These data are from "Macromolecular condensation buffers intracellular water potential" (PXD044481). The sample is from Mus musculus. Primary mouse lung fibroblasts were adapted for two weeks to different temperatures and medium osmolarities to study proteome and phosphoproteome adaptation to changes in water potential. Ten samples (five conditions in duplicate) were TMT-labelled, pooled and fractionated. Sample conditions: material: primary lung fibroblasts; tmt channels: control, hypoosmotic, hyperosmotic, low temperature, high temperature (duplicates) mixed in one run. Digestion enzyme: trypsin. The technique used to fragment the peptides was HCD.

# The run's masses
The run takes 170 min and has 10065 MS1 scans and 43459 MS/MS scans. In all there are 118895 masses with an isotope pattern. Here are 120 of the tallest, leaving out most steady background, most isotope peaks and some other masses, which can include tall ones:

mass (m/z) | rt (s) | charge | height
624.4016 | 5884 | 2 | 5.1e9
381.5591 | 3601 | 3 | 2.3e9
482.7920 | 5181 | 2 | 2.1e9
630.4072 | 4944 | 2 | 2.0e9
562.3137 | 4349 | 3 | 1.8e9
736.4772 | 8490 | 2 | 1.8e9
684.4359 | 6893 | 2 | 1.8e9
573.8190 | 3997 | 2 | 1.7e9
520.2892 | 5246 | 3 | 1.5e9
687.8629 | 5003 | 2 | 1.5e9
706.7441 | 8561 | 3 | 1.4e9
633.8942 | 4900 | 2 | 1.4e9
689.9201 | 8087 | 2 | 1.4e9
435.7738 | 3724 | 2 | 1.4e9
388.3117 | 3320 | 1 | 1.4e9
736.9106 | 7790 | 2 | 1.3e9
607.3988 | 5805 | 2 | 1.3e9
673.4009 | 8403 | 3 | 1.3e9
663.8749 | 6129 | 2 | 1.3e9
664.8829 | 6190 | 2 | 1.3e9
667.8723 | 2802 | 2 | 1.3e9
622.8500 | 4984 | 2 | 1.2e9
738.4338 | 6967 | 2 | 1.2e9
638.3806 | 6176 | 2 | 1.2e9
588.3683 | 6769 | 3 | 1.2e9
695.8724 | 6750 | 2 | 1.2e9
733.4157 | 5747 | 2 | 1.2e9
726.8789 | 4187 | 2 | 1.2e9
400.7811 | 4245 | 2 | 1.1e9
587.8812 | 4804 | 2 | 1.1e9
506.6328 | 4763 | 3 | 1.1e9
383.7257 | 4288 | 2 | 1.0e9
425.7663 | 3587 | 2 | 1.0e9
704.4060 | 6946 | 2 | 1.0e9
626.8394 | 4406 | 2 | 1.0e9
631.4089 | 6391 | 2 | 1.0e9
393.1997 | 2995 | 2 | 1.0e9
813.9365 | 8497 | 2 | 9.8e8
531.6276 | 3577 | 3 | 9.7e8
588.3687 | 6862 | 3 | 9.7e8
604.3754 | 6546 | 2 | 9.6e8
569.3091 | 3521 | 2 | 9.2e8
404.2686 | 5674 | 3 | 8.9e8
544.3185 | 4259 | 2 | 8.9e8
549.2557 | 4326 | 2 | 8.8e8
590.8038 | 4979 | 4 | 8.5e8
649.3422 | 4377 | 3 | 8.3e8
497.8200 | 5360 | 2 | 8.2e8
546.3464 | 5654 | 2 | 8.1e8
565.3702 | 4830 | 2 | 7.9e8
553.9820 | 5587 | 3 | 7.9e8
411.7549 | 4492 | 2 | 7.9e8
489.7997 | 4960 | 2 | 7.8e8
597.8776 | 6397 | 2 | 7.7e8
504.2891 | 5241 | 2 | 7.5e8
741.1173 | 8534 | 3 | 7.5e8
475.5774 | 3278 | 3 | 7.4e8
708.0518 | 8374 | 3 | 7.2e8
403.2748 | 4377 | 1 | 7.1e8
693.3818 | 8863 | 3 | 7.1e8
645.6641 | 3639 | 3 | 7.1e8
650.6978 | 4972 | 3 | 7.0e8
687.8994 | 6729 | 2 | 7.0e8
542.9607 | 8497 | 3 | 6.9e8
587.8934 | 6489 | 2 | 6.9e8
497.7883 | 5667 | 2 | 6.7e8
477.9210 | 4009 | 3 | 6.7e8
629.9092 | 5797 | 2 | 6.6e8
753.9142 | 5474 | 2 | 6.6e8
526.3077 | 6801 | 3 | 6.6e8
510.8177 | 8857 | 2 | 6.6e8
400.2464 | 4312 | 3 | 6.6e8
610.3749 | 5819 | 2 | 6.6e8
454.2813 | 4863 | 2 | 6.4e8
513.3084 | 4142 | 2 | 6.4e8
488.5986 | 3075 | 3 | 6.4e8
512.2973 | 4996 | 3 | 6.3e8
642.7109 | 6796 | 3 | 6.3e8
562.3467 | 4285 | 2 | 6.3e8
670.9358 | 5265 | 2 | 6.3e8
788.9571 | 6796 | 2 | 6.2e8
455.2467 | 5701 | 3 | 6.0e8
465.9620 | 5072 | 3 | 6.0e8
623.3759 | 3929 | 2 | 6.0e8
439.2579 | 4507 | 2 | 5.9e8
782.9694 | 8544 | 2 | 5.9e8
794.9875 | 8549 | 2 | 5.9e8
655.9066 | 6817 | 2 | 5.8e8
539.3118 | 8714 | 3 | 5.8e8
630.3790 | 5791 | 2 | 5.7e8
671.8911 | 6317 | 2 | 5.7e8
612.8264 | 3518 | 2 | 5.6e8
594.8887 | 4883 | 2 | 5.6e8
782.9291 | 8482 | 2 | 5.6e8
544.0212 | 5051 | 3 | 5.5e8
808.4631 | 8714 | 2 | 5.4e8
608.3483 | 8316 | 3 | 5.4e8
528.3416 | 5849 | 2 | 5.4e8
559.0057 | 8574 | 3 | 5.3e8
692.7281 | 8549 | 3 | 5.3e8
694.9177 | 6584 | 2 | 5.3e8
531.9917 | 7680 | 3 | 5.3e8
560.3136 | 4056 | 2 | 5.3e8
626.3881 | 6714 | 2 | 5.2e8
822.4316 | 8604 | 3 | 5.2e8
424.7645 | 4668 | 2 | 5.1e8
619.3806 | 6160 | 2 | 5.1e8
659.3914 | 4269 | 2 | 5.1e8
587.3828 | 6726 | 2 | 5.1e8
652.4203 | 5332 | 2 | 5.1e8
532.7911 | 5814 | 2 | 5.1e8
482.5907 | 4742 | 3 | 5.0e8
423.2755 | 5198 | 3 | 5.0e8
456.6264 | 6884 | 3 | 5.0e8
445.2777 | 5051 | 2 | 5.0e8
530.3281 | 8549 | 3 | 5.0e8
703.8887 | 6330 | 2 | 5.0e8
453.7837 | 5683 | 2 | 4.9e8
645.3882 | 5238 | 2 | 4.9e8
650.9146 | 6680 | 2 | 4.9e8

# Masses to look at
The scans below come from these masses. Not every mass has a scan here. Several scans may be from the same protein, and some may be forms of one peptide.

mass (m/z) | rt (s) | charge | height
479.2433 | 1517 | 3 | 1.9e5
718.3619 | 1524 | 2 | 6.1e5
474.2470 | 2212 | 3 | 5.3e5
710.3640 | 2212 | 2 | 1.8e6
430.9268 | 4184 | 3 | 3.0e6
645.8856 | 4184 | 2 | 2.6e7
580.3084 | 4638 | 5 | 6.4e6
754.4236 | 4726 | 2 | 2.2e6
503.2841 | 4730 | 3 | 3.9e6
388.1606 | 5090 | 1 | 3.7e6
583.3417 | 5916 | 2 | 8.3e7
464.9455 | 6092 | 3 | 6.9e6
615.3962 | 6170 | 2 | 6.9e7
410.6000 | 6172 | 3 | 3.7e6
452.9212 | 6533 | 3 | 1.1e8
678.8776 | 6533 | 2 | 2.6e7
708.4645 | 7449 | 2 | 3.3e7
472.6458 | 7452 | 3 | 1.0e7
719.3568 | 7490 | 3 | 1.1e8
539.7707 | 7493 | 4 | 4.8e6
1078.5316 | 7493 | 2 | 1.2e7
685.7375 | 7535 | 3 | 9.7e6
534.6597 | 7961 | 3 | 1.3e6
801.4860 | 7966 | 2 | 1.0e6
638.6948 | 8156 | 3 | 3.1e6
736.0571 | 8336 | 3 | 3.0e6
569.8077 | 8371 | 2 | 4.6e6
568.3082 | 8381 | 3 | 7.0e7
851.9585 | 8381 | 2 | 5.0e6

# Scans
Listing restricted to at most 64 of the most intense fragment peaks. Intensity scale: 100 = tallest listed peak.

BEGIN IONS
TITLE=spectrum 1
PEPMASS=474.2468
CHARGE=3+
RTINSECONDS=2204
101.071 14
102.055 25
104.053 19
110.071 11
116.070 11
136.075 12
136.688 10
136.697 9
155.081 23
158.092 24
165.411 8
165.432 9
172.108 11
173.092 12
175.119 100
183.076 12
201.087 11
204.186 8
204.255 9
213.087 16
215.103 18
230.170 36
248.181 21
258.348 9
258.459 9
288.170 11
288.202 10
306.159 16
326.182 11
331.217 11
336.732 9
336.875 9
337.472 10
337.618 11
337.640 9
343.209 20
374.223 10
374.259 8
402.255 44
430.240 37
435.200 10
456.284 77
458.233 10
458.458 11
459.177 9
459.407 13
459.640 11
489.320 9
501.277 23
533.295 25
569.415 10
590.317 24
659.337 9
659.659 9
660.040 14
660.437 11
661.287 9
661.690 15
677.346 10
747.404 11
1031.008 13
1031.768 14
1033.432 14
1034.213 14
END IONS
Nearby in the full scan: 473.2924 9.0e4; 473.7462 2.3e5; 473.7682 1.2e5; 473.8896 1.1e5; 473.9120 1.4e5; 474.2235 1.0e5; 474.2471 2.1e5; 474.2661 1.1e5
Rank 1: [TMT6plex]-TAMGSNQASPAR at M+1
Chance of being right: 0.99
Protein: Protein Niban 1 (Niban1, Q3UW53)
Annotated peaks: 101.07 is immonium Q, 104.05 is immonium M, 158.09 is y1-NH3, 172.11 is y3++, 175.12 is y1, 230.17 is whole tag, 326.18 is y3-NH3, 331.22 is b1, 343.21 is y3, 374.26 is a2, 402.26 is b2, 430.24 is y4, 501.28 is y5, 533.30 is b3, 590.32 is b4, 659.34 is b5-H2O, 677.35 is b5

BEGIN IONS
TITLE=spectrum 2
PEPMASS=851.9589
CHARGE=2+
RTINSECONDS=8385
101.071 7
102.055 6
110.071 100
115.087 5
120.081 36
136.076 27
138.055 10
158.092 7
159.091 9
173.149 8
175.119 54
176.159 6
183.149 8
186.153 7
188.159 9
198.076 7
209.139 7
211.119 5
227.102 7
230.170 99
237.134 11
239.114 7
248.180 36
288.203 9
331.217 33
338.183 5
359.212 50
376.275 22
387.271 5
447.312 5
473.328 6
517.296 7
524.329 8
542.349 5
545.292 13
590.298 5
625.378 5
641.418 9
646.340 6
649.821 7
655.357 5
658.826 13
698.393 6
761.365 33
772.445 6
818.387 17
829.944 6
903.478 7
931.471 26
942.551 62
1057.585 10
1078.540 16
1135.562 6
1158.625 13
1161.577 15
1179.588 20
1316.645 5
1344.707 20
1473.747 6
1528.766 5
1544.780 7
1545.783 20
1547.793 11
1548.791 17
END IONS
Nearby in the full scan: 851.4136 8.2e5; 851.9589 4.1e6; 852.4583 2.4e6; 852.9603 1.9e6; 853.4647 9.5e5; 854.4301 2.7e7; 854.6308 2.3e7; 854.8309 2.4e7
Rank 1: [TMT6plex]-EWTDGLFTHVLR
Chance of being right: 0.99
Protein: Cytoplasmic dynein 1 heavy chain 1 (Dync1h1, Q9JHU4)
Annotated peaks: 102.06 is immonium E, 110.07 is immonium H, 120.08 is immonium F, 158.09 is y1-NH3, 159.09 is immonium W, 175.12 is y1, 209.14 is internal-HV-CO, 211.12 is internal-TH-CO, 230.17 is whole tag, 237.13 is internal-HV, 239.11 is internal-TH, 288.20 is y2, 331.22 is a1, 338.18 is internal-THV, 359.21 is b1, 387.27 is y3, 517.30 is a2, 524.33 is y4, 545.29 is b2, 625.38 is y5, 646.34 is b3, 649.82 is b9-H2O++, 658.83 is b9++, 761.37 is b4, 772.45 is y6, 818.39 is b5, 903.48 is a6, 931.47 is b6, 942.55 is y8, 1057.59 is y9, 1078.54 is b7, 1158.63 is y10, 1161.58 is b8-H2O, 1179.59 is b8, 1316.65 is b9, 1344.71 is y11

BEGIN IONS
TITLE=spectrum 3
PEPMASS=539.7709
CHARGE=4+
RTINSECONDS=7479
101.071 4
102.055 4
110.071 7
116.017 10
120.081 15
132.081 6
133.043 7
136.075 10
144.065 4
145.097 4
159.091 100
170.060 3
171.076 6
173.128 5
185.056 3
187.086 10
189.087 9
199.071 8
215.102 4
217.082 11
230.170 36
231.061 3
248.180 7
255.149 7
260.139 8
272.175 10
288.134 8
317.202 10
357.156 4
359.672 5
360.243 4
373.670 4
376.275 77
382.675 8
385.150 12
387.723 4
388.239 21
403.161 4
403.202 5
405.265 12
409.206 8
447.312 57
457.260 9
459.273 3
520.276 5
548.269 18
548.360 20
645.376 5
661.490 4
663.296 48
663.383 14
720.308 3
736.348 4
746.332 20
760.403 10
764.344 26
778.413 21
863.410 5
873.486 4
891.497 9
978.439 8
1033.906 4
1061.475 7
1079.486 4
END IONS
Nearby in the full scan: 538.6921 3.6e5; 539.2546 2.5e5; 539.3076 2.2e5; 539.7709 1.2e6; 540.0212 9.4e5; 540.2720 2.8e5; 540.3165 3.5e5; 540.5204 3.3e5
Rank 1: [TMT6plex]-SAC[Carbamidomethyl]DTVDTWLDDTAK[TMT6plex]
Chance of being right: 0.99
Protein: Cytoplasmic dynein 1 heavy chain 1 (Dync1h1, Q9JHU4)
Annotated peaks: 133.04 is immonium C(cam), 159.09 is immonium W, 189.09 is internal-DT-CO, 199.07 is internal-DT-H2O, 215.10 is internal-VD, 217.08 is internal-DT, 230.17 is whole tag, 231.06 is internal-DD, 260.14 is internal-TW-CO, 288.13 is internal-TW, 317.20 is b1, 360.24 is a2, 376.28 is y1, 385.15 is internal-DTW-H2O, 388.24 is b2, 403.16 is internal-DTW, 447.31 is y2, 520.28 is a3, 548.27 is b3, 548.36 is y3, 645.38 is y4-H2O, 663.30 is b4, 663.38 is y4, 736.35 is a5, 746.33 is b5-H2O, 760.40 is y5-H2O, 764.34 is b5, 778.41 is y5, 863.41 is b6, 873.49 is y6-H2O, 891.50 is y6, 978.44 is b7, 1061.48 is b8-H2O, 1079.49 is b8

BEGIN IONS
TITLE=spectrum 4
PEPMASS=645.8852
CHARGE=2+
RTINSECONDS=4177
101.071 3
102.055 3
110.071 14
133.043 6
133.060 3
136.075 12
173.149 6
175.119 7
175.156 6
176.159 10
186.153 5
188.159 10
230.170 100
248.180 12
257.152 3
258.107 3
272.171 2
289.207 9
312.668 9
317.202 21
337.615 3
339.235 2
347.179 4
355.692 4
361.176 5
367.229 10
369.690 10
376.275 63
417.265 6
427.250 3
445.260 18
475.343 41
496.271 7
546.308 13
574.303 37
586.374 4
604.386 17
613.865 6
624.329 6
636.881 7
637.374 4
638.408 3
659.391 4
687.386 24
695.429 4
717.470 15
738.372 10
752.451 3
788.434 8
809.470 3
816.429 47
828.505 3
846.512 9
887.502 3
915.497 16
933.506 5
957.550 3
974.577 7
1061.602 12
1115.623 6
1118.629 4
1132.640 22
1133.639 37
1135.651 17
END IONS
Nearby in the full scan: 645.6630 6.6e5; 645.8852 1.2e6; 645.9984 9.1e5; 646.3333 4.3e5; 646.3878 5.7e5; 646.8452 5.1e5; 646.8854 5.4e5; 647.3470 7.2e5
Rank 1: [TMT6plex]-SQELEVK[TMT6plex]
Chance of being right: 0.99
Protein: Cytoplasmic dynein 1 heavy chain 1 (Dync1h1, Q9JHU4)
Annotated peaks: 101.07 is immonium Q, 102.06 is immonium E, 230.17 is whole tag, 258.11 is internal-QE, 289.21 is a1, 317.20 is b1, 376.28 is y1, 417.27 is a2, 427.25 is b2-H2O, 445.26 is b2, 475.34 is y2, 546.31 is a3, 574.30 is b3, 586.37 is y3-H2O, 604.39 is y3, 636.88 is p-H2O++, 637.37 is p-NH3++, 659.39 is a4, 687.39 is b4, 717.47 is y4, 788.43 is a5, 816.43 is b5, 828.51 is y5-H2O, 846.51 is y5, 887.50 is a6, 915.50 is b6, 957.55 is y6-NH3, 974.58 is y6

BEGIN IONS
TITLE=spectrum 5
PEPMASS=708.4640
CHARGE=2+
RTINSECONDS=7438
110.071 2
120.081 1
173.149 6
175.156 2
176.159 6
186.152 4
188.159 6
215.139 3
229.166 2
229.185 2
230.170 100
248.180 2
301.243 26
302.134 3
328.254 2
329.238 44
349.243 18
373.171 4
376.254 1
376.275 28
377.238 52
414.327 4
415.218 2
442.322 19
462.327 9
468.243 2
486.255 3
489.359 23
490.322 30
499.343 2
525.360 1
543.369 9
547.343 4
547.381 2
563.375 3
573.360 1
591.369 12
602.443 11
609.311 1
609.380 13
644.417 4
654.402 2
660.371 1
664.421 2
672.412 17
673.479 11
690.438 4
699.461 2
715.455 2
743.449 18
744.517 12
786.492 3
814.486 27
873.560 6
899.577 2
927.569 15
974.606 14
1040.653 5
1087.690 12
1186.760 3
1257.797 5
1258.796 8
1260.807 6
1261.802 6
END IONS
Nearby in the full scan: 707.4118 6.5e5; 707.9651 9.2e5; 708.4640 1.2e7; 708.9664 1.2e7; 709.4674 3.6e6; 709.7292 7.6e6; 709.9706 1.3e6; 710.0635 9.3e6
Rank 1: [TMT6plex]-VITEAAILK[TMT6plex]
Chance of being right: 0.99
Protein: Protein Niban 1 (Niban1, Q3UW53)
Annotated peaks: 215.14 is internal-IT, 230.17 is whole tag, 301.24 is a1, 302.13 is internal-TEA, 329.24 is b1, 373.17 is internal-TEAA, 376.28 is y1, 414.33 is a2, 415.22 is internal-ITEA, 442.32 is b2, 489.36 is y2, 525.36 is b3-H2O, 543.37 is b3, 602.44 is y3, 644.42 is a4, 654.40 is b4-H2O, 672.41 is b4, 673.48 is y4, 699.46 is p-H2O++, 715.46 is a5, 743.45 is b5, 744.52 is y5, 786.49 is a6, 814.49 is b6, 873.56 is y6, 899.58 is a7, 927.57 is b7, 974.61 is y7, 1040.65 is b8, 1087.69 is y8

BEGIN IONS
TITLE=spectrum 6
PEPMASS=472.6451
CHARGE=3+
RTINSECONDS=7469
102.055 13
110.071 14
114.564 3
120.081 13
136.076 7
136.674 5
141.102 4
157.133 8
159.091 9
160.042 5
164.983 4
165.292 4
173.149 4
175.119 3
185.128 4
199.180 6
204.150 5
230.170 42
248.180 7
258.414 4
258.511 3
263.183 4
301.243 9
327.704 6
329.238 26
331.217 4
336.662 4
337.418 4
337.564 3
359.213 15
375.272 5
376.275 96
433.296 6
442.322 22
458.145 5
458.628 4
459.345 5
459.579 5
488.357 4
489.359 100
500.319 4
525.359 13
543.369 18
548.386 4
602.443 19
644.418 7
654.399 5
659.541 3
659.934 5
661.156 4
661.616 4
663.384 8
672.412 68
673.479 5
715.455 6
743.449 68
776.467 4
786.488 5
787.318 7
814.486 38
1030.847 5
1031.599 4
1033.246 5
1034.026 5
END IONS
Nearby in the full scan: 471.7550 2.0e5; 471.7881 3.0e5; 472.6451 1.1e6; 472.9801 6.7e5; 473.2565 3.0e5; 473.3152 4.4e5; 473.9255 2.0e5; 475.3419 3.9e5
Same neutral mass as scan 5, in a different charge state. Recurring here: that scan's b3, b4, b5, b6, y1, y2, y3 and y4.
Rank 1: [TMT6plex]-VITEAAILK[TMT6plex]
Chance of being right: 0.99
Protein: Protein Niban 1 (Niban1, Q3UW53)
Annotated peaks: 102.06 is immonium E, 157.13 is internal-AI-CO, 185.13 is internal-AI, 230.17 is whole tag, 301.24 is a1, 329.24 is b1, 376.28 is y1, 442.32 is b2, 489.36 is y2, 525.36 is b3-H2O, 543.37 is b3, 602.44 is y3, 644.42 is a4, 654.40 is b4-H2O, 672.41 is b4, 673.48 is y4, 715.46 is a5, 743.45 is b5, 786.49 is a6, 814.49 is b6

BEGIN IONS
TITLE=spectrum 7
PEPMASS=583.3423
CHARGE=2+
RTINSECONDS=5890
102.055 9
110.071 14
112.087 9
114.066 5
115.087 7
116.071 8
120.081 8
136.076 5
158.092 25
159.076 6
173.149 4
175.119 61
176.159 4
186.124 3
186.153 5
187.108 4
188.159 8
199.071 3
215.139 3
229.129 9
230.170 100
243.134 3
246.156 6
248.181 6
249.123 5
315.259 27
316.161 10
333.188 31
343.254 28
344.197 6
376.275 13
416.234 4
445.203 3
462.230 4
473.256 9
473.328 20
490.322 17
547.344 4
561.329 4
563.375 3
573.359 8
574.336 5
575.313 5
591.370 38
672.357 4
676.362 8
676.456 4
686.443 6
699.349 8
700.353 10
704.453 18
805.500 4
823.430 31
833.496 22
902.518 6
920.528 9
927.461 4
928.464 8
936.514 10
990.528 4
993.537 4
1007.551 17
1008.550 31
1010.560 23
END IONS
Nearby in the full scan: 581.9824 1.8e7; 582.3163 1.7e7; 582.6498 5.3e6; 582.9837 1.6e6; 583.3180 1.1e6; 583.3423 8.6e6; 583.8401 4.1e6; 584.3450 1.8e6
Rank 1: [TMT6plex]-IFTIESAR
Chance of being right: 0.99
Protein: Cytoplasmic dynein 1 heavy chain 1 (Dync1h1, Q9JHU4)
Annotated peaks: 102.06 is immonium E, 112.09 is immonium R-NH3, 120.08 is immonium F, 158.09 is y1-NH3, 159.08 is internal-SA, 175.12 is y1, 215.14 is internal-TI, 229.13 is y2-NH3, 230.17 is whole tag, 243.13 is internal-IE, 246.16 is y2, 249.12 is internal-FT, 315.26 is a1, 316.16 is y3-NH3, 333.19 is y3, 343.25 is b1, 445.20 is y4-NH3, 462.23 is y4, 490.32 is b2, 563.38 is a3, 573.36 is b3-H2O, 574.34 is p-H2O++, 575.31 is y5, 591.37 is b3, 676.36 is y6, 676.46 is a4, 686.44 is b4-H2O, 704.45 is b4, 805.50 is a5, 823.43 is y7, 833.50 is b5, 902.52 is b6-H2O, 920.53 is b6

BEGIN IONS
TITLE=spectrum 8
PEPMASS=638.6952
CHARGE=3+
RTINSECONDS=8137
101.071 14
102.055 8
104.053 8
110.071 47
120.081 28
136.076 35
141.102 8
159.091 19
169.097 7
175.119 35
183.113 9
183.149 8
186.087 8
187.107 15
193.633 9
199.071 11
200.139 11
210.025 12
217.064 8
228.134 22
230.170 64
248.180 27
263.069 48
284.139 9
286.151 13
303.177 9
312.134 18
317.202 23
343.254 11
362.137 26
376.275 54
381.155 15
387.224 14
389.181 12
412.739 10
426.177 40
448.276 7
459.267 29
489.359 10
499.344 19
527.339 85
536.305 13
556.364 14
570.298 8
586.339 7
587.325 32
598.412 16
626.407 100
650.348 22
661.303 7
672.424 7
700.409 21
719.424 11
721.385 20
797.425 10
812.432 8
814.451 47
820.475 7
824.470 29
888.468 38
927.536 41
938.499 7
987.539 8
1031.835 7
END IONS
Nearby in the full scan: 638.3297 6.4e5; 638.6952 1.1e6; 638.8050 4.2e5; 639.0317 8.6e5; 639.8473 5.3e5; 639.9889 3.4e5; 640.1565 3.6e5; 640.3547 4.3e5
Rank 1: [TMT6plex]-SPLVM[Oxidation]DVLNIQGVQR
Chance of being right: 0.99
Protein: Cytoplasmic dynein 1 heavy chain 1 (Dync1h1, Q9JHU4)
Annotated peaks: 101.07 is immonium Q, 104.05 is immonium M, 175.12 is y1, 230.17 is whole tag, 286.15 is y2-NH3, 303.18 is y2, 317.20 is b1, 362.14 is internal-VM[Oxidation]D, 459.27 is y4, 499.34 is a3, 527.34 is b3, 570.30 is y5-NH3, 587.33 is y5, 598.41 is a4, 626.41 is b4, 700.41 is y6, 797.43 is y7-NH3, 814.45 is y7, 824.47 is b6-CH4SO, 888.47 is b6, 927.54 is y8, 987.54 is b7

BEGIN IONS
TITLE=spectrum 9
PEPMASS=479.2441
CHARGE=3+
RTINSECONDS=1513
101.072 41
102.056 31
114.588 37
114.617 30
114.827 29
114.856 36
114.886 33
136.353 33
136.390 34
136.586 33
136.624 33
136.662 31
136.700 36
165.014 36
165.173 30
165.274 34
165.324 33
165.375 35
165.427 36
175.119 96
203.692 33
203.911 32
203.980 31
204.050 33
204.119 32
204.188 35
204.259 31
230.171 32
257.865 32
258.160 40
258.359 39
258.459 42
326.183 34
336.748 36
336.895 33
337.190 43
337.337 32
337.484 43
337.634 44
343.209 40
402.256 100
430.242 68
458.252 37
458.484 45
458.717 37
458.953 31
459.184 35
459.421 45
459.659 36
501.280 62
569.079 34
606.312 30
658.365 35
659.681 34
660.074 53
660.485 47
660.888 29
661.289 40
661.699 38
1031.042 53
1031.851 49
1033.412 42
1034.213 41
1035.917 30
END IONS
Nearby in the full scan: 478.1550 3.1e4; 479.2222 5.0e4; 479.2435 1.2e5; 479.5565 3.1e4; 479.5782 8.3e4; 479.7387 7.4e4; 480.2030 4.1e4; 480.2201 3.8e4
Rank 1: [TMT6plex]-TAM[Oxidation]GSNQASPAR
Chance of being right: 0.99
Protein: Protein Niban 1 (Niban1, Q3UW53)
Annotated peaks: 101.07 is immonium Q, 175.12 is y1, 230.17 is whole tag, 326.18 is y3-NH3, 343.21 is y3, 402.26 is b2, 430.24 is y4, 501.28 is y5, 606.31 is b4

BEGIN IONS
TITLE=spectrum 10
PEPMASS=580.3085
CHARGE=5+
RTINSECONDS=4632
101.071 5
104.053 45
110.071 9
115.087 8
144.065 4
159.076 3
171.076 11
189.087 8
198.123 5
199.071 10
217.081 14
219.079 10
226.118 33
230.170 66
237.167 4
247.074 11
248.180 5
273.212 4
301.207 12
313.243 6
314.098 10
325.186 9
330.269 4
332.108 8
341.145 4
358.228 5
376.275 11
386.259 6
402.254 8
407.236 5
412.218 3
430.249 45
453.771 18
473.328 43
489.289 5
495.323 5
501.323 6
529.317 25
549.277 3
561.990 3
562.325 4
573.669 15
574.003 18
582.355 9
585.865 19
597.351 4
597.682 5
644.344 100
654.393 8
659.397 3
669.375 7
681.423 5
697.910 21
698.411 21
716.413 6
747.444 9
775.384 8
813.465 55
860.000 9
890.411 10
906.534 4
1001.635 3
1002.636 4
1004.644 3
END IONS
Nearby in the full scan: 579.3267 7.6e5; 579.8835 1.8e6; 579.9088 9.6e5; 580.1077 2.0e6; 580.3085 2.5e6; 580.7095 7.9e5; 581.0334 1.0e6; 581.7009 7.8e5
Rank 1: [TMT6plex]-AEVDMDTDAPQVSHK[TMT6plex]PGGEPK[TMT6plex] at M+2
Chance of being right: 0.99
Protein: Cytoplasmic dynein 1 heavy chain 1 (Dync1h1, Q9JHU4)
Annotated peaks: 101.07 is immonium Q, 104.05 is immonium M, 110.07 is immonium H, 189.09 is internal-DT-CO, 198.12 is internal-PQ-CO, 199.07 is internal-DT-H2O, 217.08 is internal-DT, 219.08 is internal-DM-CO, 226.12 is internal-PQ, 230.17 is whole tag, 237.17 is y2++, 247.07 is internal-DM, 273.21 is a1, 301.21 is b1, 314.10 is internal-DTD-H2O, 325.19 is internal-PQV, 332.11 is internal-DTD, 341.15 is internal-PGGE, 376.28 is y1, 402.25 is a2, 407.24 is y6++, 412.22 is internal-PQVS, 430.25 is b2, 473.33 is y2, 495.32 is internal-HK[TMT6plex], 501.32 is a3, 529.32 is b3, 549.28 is internal-PQVSH, 573.67 is y12+++, 574.00 is y12+++ M+1, 582.36 is internal-SHK[TMT6plex], 585.87 is y7++, 597.35 is y13+++, 597.68 is y13+++ M+1, 644.34 is b4, 654.39 is y8++, 659.40 is y4, 669.38 is y15+++, 681.42 is internal-VSHK[TMT6plex], 697.91 is y9++, 698.41 is y9++ M+1, 716.41 is y5, 747.44 is y10++, 775.38 is b5, 813.47 is y6, 860.00 is y12++, 890.41 is b6, 906.53 is internal-PQVSHK[TMT6plex]

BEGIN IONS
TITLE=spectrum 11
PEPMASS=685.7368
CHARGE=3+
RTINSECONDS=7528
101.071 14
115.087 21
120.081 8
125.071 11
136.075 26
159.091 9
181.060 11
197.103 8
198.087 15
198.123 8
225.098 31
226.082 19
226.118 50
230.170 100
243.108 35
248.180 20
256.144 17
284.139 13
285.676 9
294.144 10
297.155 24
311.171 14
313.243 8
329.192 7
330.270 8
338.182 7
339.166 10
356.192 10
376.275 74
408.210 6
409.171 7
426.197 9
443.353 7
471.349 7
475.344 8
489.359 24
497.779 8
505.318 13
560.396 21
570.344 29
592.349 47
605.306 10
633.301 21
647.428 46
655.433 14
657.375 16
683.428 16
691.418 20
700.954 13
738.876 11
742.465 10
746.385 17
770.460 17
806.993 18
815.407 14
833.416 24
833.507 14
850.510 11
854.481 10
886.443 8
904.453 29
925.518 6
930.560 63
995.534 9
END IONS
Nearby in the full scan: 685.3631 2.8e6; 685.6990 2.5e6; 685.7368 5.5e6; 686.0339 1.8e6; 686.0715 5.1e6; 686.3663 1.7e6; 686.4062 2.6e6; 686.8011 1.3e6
Rank 1: QNISPDK[TMT6plex]IPWSALK[TMT6plex]
Chance of being right: 0.99
Protein: Cytoplasmic dynein 1 heavy chain 1 (Dync1h1, Q9JHU4)
Annotated peaks: 101.07 is a1, 159.09 is immonium W, 225.10 is b2-H2O, 226.08 is b2-NH3, 230.17 is whole tag, 243.11 is b2, 338.18 is b3-H2O, 339.17 is b3-NH3, 356.19 is b3, 376.28 is y1, 426.20 is b4-NH3, 471.35 is y2-H2O, 489.36 is y2, 497.78 is b7-H2O++, 560.40 is y3, 570.34 is internal-PDK[TMT6plex], 647.43 is y4, 657.38 is internal-SPDK[TMT6plex], 683.43 is internal-PDK[TMT6plex]I, 700.95 is y8++, 806.99 is y10++, 833.51 is y5, 850.51 is y11++, 930.56 is y6, 995.53 is b7-NH3

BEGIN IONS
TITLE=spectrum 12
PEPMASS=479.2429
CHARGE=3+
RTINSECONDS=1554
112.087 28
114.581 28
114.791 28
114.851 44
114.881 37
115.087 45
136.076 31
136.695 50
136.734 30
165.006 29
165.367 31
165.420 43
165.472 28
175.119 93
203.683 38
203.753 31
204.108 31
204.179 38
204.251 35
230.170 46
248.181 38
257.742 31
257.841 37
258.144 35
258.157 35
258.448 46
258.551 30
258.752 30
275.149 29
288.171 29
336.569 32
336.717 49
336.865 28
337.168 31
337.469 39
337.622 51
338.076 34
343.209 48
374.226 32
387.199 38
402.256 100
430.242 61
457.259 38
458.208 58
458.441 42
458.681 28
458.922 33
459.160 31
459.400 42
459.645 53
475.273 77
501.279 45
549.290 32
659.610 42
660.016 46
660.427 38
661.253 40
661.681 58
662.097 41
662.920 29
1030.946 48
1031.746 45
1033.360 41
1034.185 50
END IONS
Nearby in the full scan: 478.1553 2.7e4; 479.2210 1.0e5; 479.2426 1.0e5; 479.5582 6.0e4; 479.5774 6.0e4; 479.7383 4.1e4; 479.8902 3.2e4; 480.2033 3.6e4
Same precursor as scan 9. Recurring here: that scan's b2, y1, y3, y4 and y5.
Rank 1: [TMT6plex]-TAM[Oxidation]GSNQASPAR
Chance of being right: 0.90
Protein: Protein Niban 1 (Niban1, Q3UW53)
Annotated peaks: 112.09 is immonium R-NH3, 175.12 is y1, 230.17 is whole tag, 343.21 is y3, 402.26 is b2, 430.24 is y4, 501.28 is y5, 549.29 is b3

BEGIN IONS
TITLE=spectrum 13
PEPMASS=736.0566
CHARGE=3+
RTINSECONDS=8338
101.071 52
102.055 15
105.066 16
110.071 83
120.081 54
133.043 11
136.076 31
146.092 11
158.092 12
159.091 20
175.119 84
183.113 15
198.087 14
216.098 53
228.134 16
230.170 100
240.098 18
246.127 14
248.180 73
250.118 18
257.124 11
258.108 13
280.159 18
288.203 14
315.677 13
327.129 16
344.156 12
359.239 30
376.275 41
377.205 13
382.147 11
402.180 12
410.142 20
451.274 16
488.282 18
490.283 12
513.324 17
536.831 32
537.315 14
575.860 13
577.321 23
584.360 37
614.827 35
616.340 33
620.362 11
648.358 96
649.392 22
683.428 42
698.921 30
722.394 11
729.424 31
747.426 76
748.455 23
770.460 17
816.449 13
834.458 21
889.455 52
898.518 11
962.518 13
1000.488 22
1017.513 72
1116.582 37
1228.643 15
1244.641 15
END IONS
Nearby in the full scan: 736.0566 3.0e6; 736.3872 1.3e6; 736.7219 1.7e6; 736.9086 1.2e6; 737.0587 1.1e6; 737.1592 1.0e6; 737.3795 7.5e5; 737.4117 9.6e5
Rank 1: [TMT6plex]-M[Oxidation]LSAVSQQVQC[Carbamidomethyl]IQEALR
Chance of being right: 0.99
Protein: Cytoplasmic dynein 1 heavy chain 1 (Dync1h1, Q9JHU4)
Annotated peaks: 101.07 is immonium Q, 102.06 is immonium E, 133.04 is immonium C(cam), 158.09 is y1-NH3, 175.12 is y1, 230.17 is whole tag, 288.20 is y2, 344.16 is internal-SQQ, 359.24 is y3, 377.21 is b1, 402.18 is internal-QC[Carbamidomethyl]I, 488.28 is y4, 513.32 is b3-CH4SO, 577.32 is b3, 584.36 is b4-CH4SO, 616.34 is y5, 620.36 is a4, 648.36 is b4, 683.43 is b5-CH4SO, 729.42 is y6, 747.43 is b5, 770.46 is b6-CH4SO, 816.45 is b6-H2O, 834.46 is b6, 889.46 is y7, 898.52 is b7-CH4SO, 962.52 is b7, 1000.49 is y8-NH3, 1017.51 is y8, 1116.58 is y9, 1244.64 is y10

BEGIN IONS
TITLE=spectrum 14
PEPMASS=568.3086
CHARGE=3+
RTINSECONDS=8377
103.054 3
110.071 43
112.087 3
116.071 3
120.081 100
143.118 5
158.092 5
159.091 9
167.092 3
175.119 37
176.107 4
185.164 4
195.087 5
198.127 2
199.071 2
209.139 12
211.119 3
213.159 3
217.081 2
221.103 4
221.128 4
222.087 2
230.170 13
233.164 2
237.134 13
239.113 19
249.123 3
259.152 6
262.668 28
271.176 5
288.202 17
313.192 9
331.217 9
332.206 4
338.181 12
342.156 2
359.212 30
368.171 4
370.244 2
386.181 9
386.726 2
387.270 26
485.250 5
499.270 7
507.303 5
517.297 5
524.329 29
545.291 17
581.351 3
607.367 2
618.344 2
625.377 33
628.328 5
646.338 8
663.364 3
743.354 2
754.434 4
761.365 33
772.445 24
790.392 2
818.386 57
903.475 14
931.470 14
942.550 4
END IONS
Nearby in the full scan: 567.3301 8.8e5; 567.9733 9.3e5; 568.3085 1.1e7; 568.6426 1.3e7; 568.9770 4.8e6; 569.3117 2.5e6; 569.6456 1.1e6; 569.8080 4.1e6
Same neutral mass as scan 2, at another charge and at about the same time. The peaks in common include that scan's b6, y1, y2, y3, y4, y5, y6 and y8.
Rank 1: [TMT6plex]-EWTDGLFTHVLR
Chance of being right: 0.99
Protein: Cytoplasmic dynein 1 heavy chain 1 (Dync1h1, Q9JHU4)
Annotated peaks: 110.07 is immonium H, 112.09 is immonium R-NH3, 120.08 is immonium F, 158.09 is y1-NH3, 159.09 is immonium W, 175.12 is y1, 185.16 is internal-VL-CO, 199.07 is internal-TD-H2O, 209.14 is internal-HV-CO, 211.12 is internal-TH-CO, 213.16 is internal-VL, 217.08 is internal-TD, 221.10 is internal-TH-H2O, 221.13 is internal-FT-CO, 230.17 is whole tag, 237.13 is internal-HV, 239.11 is internal-TH, 249.12 is internal-FT, 262.67 is y4++, 271.18 is y2-NH3, 288.20 is y2, 313.19 is y5++, 331.22 is a1, 338.18 is internal-THV, 359.21 is b1, 368.17 is internal-FTH-H2O, 370.24 is y3-NH3, 386.18 is internal-FTH, 386.73 is y6++, 387.27 is y3, 485.25 is internal-FTHV, 507.30 is y4-NH3, 517.30 is a2, 524.33 is y4, 545.29 is b2, 607.37 is y5-H2O, 618.34 is a3, 625.38 is y5, 628.33 is b3-H2O, 646.34 is b3, 743.35 is b4-H2O, 754.43 is y6-H2O, 761.37 is b4, 772.45 is y6, 790.39 is a5, 818.39 is b5, 903.48 is a6, 931.47 is b6, 942.55 is y8

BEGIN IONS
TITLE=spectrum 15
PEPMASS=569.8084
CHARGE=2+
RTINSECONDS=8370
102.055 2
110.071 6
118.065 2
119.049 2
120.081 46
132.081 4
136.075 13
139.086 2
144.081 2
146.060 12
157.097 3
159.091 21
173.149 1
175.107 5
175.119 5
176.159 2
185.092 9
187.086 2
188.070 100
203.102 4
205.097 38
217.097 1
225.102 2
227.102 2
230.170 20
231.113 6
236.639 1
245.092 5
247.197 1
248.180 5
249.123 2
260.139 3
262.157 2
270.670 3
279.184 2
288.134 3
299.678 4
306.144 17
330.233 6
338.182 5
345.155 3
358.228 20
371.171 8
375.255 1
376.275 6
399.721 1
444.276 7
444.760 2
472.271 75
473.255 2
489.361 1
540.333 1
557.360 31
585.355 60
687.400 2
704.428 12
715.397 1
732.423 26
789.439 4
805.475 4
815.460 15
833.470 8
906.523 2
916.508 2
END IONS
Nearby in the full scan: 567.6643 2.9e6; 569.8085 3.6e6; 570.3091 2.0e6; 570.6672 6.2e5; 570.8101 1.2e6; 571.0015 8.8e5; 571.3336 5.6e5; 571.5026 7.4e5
Rank 1: [TMT6plex]-QNLFTTW
Chance of being right: 0.99
Protein: Cytoplasmic dynein 1 heavy chain 1 (Dync1h1, Q9JHU4)
Annotated peaks: 120.08 is immonium F, 159.09 is immonium W, 175.11 is internal-TT-CO, 185.09 is internal-TT-H2O, 187.09 is y1-H2O, 203.10 is internal-TT, 205.10 is y1, 230.17 is whole tag, 231.11 is internal-FT-H2O, 249.12 is internal-FT, 288.13 is y2-H2O, 306.14 is y2, 330.23 is a1, 358.23 is b1, 444.28 is a2, 472.27 is b2, 557.36 is a3, 585.36 is b3, 704.43 is a4, 715.40 is b4-NH3, 732.42 is b4, 805.48 is a5, 815.46 is b5-H2O, 833.47 is b5, 916.51 is b6-H2O

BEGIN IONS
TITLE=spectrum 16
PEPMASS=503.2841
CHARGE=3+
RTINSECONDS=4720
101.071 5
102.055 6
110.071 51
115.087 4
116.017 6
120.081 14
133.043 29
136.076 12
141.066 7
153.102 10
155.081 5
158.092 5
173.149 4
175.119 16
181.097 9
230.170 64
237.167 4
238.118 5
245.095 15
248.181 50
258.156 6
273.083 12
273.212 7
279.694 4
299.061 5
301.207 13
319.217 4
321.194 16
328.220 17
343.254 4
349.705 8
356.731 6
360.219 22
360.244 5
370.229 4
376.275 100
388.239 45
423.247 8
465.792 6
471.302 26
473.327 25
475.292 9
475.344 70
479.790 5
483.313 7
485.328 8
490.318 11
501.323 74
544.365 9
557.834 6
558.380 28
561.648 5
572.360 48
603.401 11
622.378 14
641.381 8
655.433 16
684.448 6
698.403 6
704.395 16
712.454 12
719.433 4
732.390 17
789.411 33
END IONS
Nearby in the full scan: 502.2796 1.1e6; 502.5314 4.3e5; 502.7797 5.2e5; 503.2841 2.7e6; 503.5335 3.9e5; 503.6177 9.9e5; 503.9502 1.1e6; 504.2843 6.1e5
Rank 1: [TMT6plex]-ASLAC[Carbamidomethyl]GPM[Oxidation]VK[TMT6plex]
Chance of being right: 0.99
Protein: Cytoplasmic dynein 1 heavy chain 1 (Dync1h1, Q9JHU4)
Annotated peaks: 133.04 is immonium C(cam), 155.08 is internal-GP, 230.17 is whole tag, 245.10 is internal-PM[Oxidation], 273.21 is a1, 301.21 is b1, 328.22 is y4-CH4SO++, 360.22 is y4++, 360.24 is a2, 370.23 is b2-H2O, 376.28 is y1, 388.24 is b2, 473.33 is a3, 475.34 is y2, 483.31 is b3-H2O, 501.32 is b3, 544.37 is a4, 558.38 is y3-CH4SO, 572.36 is b4, 622.38 is y3, 655.43 is y4-CH4SO, 704.40 is a5, 712.45 is y5-CH4SO, 719.43 is y4, 732.39 is b5, 789.41 is b6

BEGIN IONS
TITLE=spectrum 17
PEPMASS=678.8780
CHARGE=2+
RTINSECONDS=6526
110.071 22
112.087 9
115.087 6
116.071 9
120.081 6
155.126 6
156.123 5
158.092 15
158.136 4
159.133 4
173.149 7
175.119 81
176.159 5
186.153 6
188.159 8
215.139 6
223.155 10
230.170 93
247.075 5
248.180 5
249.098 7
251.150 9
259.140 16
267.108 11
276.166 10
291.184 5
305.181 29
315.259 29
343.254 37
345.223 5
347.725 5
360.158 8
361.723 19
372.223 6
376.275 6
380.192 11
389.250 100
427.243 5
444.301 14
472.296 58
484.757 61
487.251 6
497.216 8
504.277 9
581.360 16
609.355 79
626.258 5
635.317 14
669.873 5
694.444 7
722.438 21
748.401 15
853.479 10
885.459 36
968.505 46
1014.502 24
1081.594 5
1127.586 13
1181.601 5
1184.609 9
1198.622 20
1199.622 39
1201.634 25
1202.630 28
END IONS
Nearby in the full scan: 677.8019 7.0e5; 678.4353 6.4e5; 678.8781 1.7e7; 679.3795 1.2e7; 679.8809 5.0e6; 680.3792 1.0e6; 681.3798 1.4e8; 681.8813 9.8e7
Rank 1: [TMT6plex]-LEHIMDLTR
Chance of being right: 0.99
Protein: Cytoplasmic dynein 1 heavy chain 1 (Dync1h1, Q9JHU4)
Annotated peaks: 110.07 is immonium H, 112.09 is immonium R-NH3, 158.09 is y1-NH3, 175.12 is y1, 215.14 is internal-LT, 223.16 is internal-HI-CO, 230.17 is whole tag, 247.08 is internal-MD, 249.10 is internal-EH-H2O, 251.15 is internal-HI, 259.14 is y2-NH3, 267.11 is internal-EH, 276.17 is y2, 315.26 is a1, 343.25 is b1, 360.16 is internal-IMD, 361.72 is b4++, 372.22 is y3-NH3, 380.19 is internal-EHI, 389.25 is y3, 427.24 is b5++, 444.30 is a2, 472.30 is b2, 484.76 is b6++, 487.25 is y4-NH3, 497.22 is internal-HIMD, 504.28 is y4, 581.36 is a3, 609.36 is b3, 635.32 is y5, 669.87 is p-H2O++, 694.44 is a4, 722.44 is b4, 748.40 is y6, 853.48 is b5, 885.46 is y7, 968.51 is b6, 1014.50 is y8, 1081.59 is b7

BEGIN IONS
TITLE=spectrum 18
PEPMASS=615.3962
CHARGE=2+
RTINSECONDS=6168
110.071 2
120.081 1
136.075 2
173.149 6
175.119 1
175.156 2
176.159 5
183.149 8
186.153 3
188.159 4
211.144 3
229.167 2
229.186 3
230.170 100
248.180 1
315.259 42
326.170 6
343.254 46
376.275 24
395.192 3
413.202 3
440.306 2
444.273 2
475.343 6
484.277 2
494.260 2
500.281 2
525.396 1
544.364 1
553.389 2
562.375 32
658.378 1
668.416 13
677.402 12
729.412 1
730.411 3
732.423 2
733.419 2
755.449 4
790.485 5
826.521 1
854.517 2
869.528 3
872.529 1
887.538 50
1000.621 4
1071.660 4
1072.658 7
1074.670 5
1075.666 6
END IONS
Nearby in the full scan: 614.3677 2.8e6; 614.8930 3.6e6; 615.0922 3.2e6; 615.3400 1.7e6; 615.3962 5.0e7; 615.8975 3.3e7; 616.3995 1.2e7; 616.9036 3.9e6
Rank 1: [TMT6plex]-LPLDSVK[TMT6plex]
Chance of being right: 0.99
Protein: Protein Niban 1 (Niban1, Q3UW53)
Annotated peaks: 183.15 is internal-PL-CO, 211.14 is internal-PL, 230.17 is whole tag, 315.26 is a1, 326.17 is internal-PLD, 343.25 is b1, 376.28 is y1, 413.20 is internal-PLDS, 440.31 is b2, 444.27 is y6++, 475.34 is y2, 525.40 is a3, 544.36 is y3-H2O, 553.39 is b3, 562.38 is y3, 668.42 is b4, 677.40 is y4, 755.45 is b5, 790.49 is y5, 826.52 is a6, 854.52 is b6, 869.53 is y6-H2O, 887.54 is y6

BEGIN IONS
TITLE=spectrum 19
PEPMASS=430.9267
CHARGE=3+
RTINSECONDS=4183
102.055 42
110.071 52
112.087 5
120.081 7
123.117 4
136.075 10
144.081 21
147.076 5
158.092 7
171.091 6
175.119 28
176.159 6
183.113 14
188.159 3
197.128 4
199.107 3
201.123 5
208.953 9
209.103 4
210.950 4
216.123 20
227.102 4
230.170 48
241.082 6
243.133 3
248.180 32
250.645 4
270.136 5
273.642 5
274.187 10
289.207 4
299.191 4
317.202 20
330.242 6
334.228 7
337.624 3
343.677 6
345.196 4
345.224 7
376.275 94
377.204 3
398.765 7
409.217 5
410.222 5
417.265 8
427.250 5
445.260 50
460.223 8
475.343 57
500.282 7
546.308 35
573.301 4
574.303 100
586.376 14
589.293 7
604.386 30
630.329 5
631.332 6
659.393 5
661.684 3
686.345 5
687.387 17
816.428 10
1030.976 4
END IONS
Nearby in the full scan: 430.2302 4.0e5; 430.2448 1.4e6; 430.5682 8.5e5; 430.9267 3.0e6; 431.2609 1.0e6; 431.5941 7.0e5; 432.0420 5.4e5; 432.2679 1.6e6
The same neutral mass as scan 4, in a different charge state and at about the same time. The peaks in common include scan 4's b1, b2, b3, b4, b5, y1, y2 and y3.
Rank 1: [TMT6plex]-SQELEVK[TMT6plex]
Chance of being right: 0.98
Protein: Cytoplasmic dynein 1 heavy chain 1 (Dync1h1, Q9JHU4)
Annotated peaks: 102.06 is immonium E, 230.17 is whole tag, 243.13 is internal-EL, 289.21 is a1, 317.20 is b1, 376.28 is y1, 417.27 is a2, 427.25 is b2-H2O, 445.26 is b2, 475.34 is y2, 546.31 is a3, 574.30 is b3, 586.38 is y3-H2O, 604.39 is y3, 659.39 is a4, 687.39 is b4, 816.43 is b5

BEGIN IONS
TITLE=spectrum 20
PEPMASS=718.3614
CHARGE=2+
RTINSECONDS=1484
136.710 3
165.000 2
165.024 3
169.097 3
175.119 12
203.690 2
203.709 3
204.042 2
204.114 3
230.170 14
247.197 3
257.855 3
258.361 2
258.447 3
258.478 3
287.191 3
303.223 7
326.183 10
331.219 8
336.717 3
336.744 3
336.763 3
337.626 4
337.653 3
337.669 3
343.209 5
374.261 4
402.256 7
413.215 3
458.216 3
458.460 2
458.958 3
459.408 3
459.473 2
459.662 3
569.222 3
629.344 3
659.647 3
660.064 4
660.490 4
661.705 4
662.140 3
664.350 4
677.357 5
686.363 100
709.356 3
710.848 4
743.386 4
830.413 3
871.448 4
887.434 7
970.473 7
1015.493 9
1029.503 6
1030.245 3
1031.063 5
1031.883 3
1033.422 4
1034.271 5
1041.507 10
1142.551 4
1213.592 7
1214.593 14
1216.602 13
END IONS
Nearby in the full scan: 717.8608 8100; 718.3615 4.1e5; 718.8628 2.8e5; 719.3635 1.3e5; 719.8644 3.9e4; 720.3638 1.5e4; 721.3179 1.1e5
Same neutral mass as scan 12, at another charge. Shared peaks include that scan's b2, y1 and y3.
Rank 1: [TMT6plex]-TAM[Oxidation]GSNQASPAR
Chance of being right: 0.99
Protein: Protein Niban 1 (Niban1, Q3UW53)
Annotated peaks: 175.12 is y1, 230.17 is whole tag, 303.22 is a1, 326.18 is y3-NH3, 331.22 is b1, 343.21 is y3, 374.26 is a2, 402.26 is b2, 413.22 is y4-NH3, 629.34 is b5-CH4SO, 686.36 is p-CH4SO++, 709.36 is p-H2O++, 743.39 is y7, 830.41 is y8, 871.45 is b7-CH4SO, 887.43 is y9, 970.47 is y10-CH4SO, 1041.51 is y11-CH4SO

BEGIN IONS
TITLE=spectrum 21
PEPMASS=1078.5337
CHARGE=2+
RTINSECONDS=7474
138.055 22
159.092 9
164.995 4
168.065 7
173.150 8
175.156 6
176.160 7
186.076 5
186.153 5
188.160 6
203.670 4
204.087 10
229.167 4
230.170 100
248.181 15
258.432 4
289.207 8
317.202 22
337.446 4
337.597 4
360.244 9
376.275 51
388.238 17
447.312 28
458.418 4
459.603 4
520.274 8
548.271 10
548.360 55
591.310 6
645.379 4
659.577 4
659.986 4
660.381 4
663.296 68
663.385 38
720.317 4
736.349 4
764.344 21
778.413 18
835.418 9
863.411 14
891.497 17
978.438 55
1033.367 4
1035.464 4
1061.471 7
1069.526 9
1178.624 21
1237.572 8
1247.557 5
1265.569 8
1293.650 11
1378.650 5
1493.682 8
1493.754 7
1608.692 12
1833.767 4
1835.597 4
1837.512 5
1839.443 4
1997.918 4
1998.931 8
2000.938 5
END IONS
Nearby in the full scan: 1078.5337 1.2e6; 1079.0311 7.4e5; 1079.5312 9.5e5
The same neutral mass as scan 3, in a different charge state and at about the same time. The peaks in common include scan 3's b6, b7, y1, y2, y3, y4, y5 and y6.
Rank 1: [TMT6plex]-SAC[Carbamidomethyl]DTVDTWLDDTAK[TMT6plex]
Chance of being right: 0.99
Protein: Cytoplasmic dynein 1 heavy chain 1 (Dync1h1, Q9JHU4)
Annotated peaks: 159.09 is immonium W, 230.17 is whole tag, 289.21 is a1, 317.20 is b1, 360.24 is a2, 376.28 is y1, 388.24 is b2, 447.31 is y2, 520.27 is a3, 548.27 is b3, 548.36 is y3, 645.38 is y4-H2O, 663.30 is b4, 663.39 is y4, 736.35 is a5, 764.34 is b5, 778.41 is y5, 835.42 is a6, 863.41 is b6, 891.50 is y6, 978.44 is b7, 1061.47 is b8-H2O, 1069.53 is p-H2O++, 1178.62 is y8, 1237.57 is a9, 1247.56 is b9-H2O, 1265.57 is b9, 1293.65 is y9, 1378.65 is b10, 1493.68 is b11, 1493.75 is y11, 1608.69 is b12

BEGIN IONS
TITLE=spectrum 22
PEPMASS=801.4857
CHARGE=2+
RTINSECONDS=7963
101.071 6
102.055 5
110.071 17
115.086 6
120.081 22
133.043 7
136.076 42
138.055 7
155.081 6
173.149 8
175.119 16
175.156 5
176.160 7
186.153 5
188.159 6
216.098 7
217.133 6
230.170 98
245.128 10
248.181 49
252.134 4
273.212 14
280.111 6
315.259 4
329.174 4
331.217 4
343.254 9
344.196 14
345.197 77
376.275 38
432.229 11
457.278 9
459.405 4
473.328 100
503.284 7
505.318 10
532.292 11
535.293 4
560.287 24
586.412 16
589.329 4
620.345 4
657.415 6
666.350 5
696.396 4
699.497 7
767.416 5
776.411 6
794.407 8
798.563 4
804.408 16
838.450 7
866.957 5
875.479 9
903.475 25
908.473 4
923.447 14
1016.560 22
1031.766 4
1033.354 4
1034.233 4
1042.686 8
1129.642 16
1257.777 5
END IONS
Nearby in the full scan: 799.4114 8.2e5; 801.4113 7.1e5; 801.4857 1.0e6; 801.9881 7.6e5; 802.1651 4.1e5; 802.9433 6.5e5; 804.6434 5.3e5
Rank 1: [TMT6plex]-N[Deamidated]SQPFVLLPK[TMT6plex]
Chance of being right: 0.99
Protein: Protein Niban 1 (Niban1, Q3UW53)
Annotated peaks: 101.07 is immonium Q, 120.08 is immonium F, 216.10 is internal-SQ, 217.13 is internal-PF-CO, 230.17 is whole tag, 245.13 is internal-PF, 344.20 is internal-PFV, 345.20 is b1, 376.28 is y1, 432.23 is b2, 457.28 is internal-PFVL, 473.33 is y2, 532.29 is a3, 560.29 is b3, 586.41 is y3, 699.50 is y4, 776.41 is a5, 798.56 is y5, 804.41 is b5, 875.48 is a6, 903.48 is b6, 1016.56 is b7, 1042.69 is y7, 1129.64 is b8, 1257.78 is y9

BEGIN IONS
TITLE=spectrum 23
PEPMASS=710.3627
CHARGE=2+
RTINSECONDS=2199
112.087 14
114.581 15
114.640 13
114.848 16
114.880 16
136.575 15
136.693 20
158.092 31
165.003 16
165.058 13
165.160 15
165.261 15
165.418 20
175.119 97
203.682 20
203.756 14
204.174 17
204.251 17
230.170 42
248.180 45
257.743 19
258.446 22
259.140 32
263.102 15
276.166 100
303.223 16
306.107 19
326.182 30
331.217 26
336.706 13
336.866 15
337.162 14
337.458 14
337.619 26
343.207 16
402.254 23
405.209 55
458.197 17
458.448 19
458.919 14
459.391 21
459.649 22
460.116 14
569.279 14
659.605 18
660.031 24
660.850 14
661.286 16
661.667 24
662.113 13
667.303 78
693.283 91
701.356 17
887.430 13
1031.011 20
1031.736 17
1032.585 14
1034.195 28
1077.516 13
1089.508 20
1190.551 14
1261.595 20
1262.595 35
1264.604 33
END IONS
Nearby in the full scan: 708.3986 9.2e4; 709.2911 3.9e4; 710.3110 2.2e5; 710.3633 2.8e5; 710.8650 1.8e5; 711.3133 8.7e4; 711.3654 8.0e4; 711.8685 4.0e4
Compared with scan 12, the neutral mass is about 16.00 Da lighter. Recurring here: that scan's b2, y1 and y3.
Rank 1: [TMT6plex]-TAMGSNQASPAR
Chance of being right: 0.90
Protein: Protein Niban 1 (Niban1, Q3UW53)
Annotated peaks: 112.09 is immonium R-NH3, 158.09 is y1-NH3, 175.12 is y1, 230.17 is whole tag, 303.22 is a1, 326.18 is y3-NH3, 331.22 is b1, 343.21 is y3, 402.25 is b2, 701.36 is p-H2O++, 887.43 is y9, 1077.52 is b9, 1089.51 is y11

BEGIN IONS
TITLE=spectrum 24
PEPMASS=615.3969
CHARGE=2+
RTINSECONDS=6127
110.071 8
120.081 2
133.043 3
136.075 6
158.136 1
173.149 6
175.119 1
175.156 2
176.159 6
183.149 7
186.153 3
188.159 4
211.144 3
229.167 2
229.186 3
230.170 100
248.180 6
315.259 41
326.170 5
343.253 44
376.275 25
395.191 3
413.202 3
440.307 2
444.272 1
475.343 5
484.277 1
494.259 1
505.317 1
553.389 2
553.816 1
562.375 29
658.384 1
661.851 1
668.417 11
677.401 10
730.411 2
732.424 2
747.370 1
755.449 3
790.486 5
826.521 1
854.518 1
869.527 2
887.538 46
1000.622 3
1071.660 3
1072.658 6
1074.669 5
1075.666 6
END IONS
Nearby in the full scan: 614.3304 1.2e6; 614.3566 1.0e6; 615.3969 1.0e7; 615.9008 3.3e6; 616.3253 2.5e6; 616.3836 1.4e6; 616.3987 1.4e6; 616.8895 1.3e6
Same precursor as scan 18. The peaks in common include that scan's b6, y1, y2, y3, y4, y5, y6 and y6++.
Rank 1: [TMT6plex]-LPLDSVK[TMT6plex]
Chance of being right: 0.98
Protein: Protein Niban 1 (Niban1, Q3UW53)
Annotated peaks: 183.15 is internal-PL-CO, 211.14 is internal-PL, 230.17 is whole tag, 315.26 is a1, 326.17 is internal-PLD, 343.25 is b1, 376.28 is y1, 413.20 is internal-PLDS, 440.31 is b2, 444.27 is y6++, 475.34 is y2, 553.39 is b3, 562.38 is y3, 668.42 is b4, 677.40 is y4, 755.45 is b5, 790.49 is y5, 826.52 is a6, 854.52 is b6, 869.53 is y6-H2O, 887.54 is y6

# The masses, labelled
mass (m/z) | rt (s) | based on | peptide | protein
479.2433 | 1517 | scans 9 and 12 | [TMT6plex]-TAM[Oxidation]GSNQASPAR | Niban1
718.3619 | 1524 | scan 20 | [TMT6plex]-TAM[Oxidation]GSNQASPAR | Niban1
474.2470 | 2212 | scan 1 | [TMT6plex]-TAMGSNQASPAR at M+1 | Niban1
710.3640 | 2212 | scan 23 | [TMT6plex]-TAMGSNQASPAR | Niban1
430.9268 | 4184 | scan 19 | [TMT6plex]-SQELEVK[TMT6plex] | Dync1h1
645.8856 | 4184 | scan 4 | [TMT6plex]-SQELEVK[TMT6plex] | Dync1h1
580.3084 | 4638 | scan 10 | [TMT6plex]-AEVDMDTDAPQVSHK[TMT6plex]PGGEPK[TMT6plex] at M+2 | Dync1h1
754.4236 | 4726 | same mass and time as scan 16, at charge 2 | [TMT6plex]-ASLAC[Carbamidomethyl]GPM[Oxidation]VK[TMT6plex] | Dync1h1
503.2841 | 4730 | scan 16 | [TMT6plex]-ASLAC[Carbamidomethyl]GPM[Oxidation]VK[TMT6plex] | Dync1h1
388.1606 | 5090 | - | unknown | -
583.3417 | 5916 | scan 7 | [TMT6plex]-IFTIESAR | Dync1h1
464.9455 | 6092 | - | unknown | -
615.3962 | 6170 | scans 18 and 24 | [TMT6plex]-LPLDSVK[TMT6plex] | Niban1
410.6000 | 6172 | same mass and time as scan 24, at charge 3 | [TMT6plex]-LPLDSVK[TMT6plex] | Niban1
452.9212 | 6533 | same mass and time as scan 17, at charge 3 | [TMT6plex]-LEHIMDLTR | Dync1h1
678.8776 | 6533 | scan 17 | [TMT6plex]-LEHIMDLTR | Dync1h1
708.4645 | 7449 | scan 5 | [TMT6plex]-VITEAAILK[TMT6plex] | Niban1
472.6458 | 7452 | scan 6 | [TMT6plex]-VITEAAILK[TMT6plex] | Niban1
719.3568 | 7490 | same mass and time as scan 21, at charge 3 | [TMT6plex]-SAC[Carbamidomethyl]DTVDTWLDDTAK[TMT6plex] | Dync1h1
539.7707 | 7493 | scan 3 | [TMT6plex]-SAC[Carbamidomethyl]DTVDTWLDDTAK[TMT6plex] | Dync1h1
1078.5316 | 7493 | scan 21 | [TMT6plex]-SAC[Carbamidomethyl]DTVDTWLDDTAK[TMT6plex] | Dync1h1
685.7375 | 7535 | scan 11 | QNISPDK[TMT6plex]IPWSALK[TMT6plex] | Dync1h1
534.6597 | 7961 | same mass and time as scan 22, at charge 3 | [TMT6plex]-N[Deamidated]SQPFVLLPK[TMT6plex] | Niban1
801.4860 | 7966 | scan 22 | [TMT6plex]-N[Deamidated]SQPFVLLPK[TMT6plex] | Niban1
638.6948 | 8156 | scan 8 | [TMT6plex]-SPLVM[Oxidation]DVLNIQGVQR | Dync1h1
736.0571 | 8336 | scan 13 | [TMT6plex]-M[Oxidation]LSAVSQQVQC[Carbamidomethyl]IQEALR | Dync1h1
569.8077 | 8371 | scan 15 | [TMT6plex]-QNLFTTW | Dync1h1
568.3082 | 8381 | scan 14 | [TMT6plex]-EWTDGLFTHVLR | Dync1h1
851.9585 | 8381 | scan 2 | [TMT6plex]-EWTDGLFTHVLR | Dync1h1

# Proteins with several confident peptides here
- Scans 1, 5, 6, 9, 12, 18, 20, 22, 23 and 24: 4 peptides of Protein Niban 1 (Niban1, Q3UW53). These scans cover residues 150-159, 398-404, 555-563 and 587-598 of its 926 residues.
- Scans 2, 3, 4, 7, 8, 10, 11, 13, 14, 15, 16, 17, 19 and 21: 11 peptides of Cytoplasmic dynein 1 heavy chain 1 (Dync1h1, Q9JHU4). These scans cover residues 715-722, 932-952, 1583-1597, 1965-1981, 2272-2283, 2441-2449, 3224-3230, 3383-3392, 3524-3530, 4212-4226 and 4229-4242 of its 4644 residues.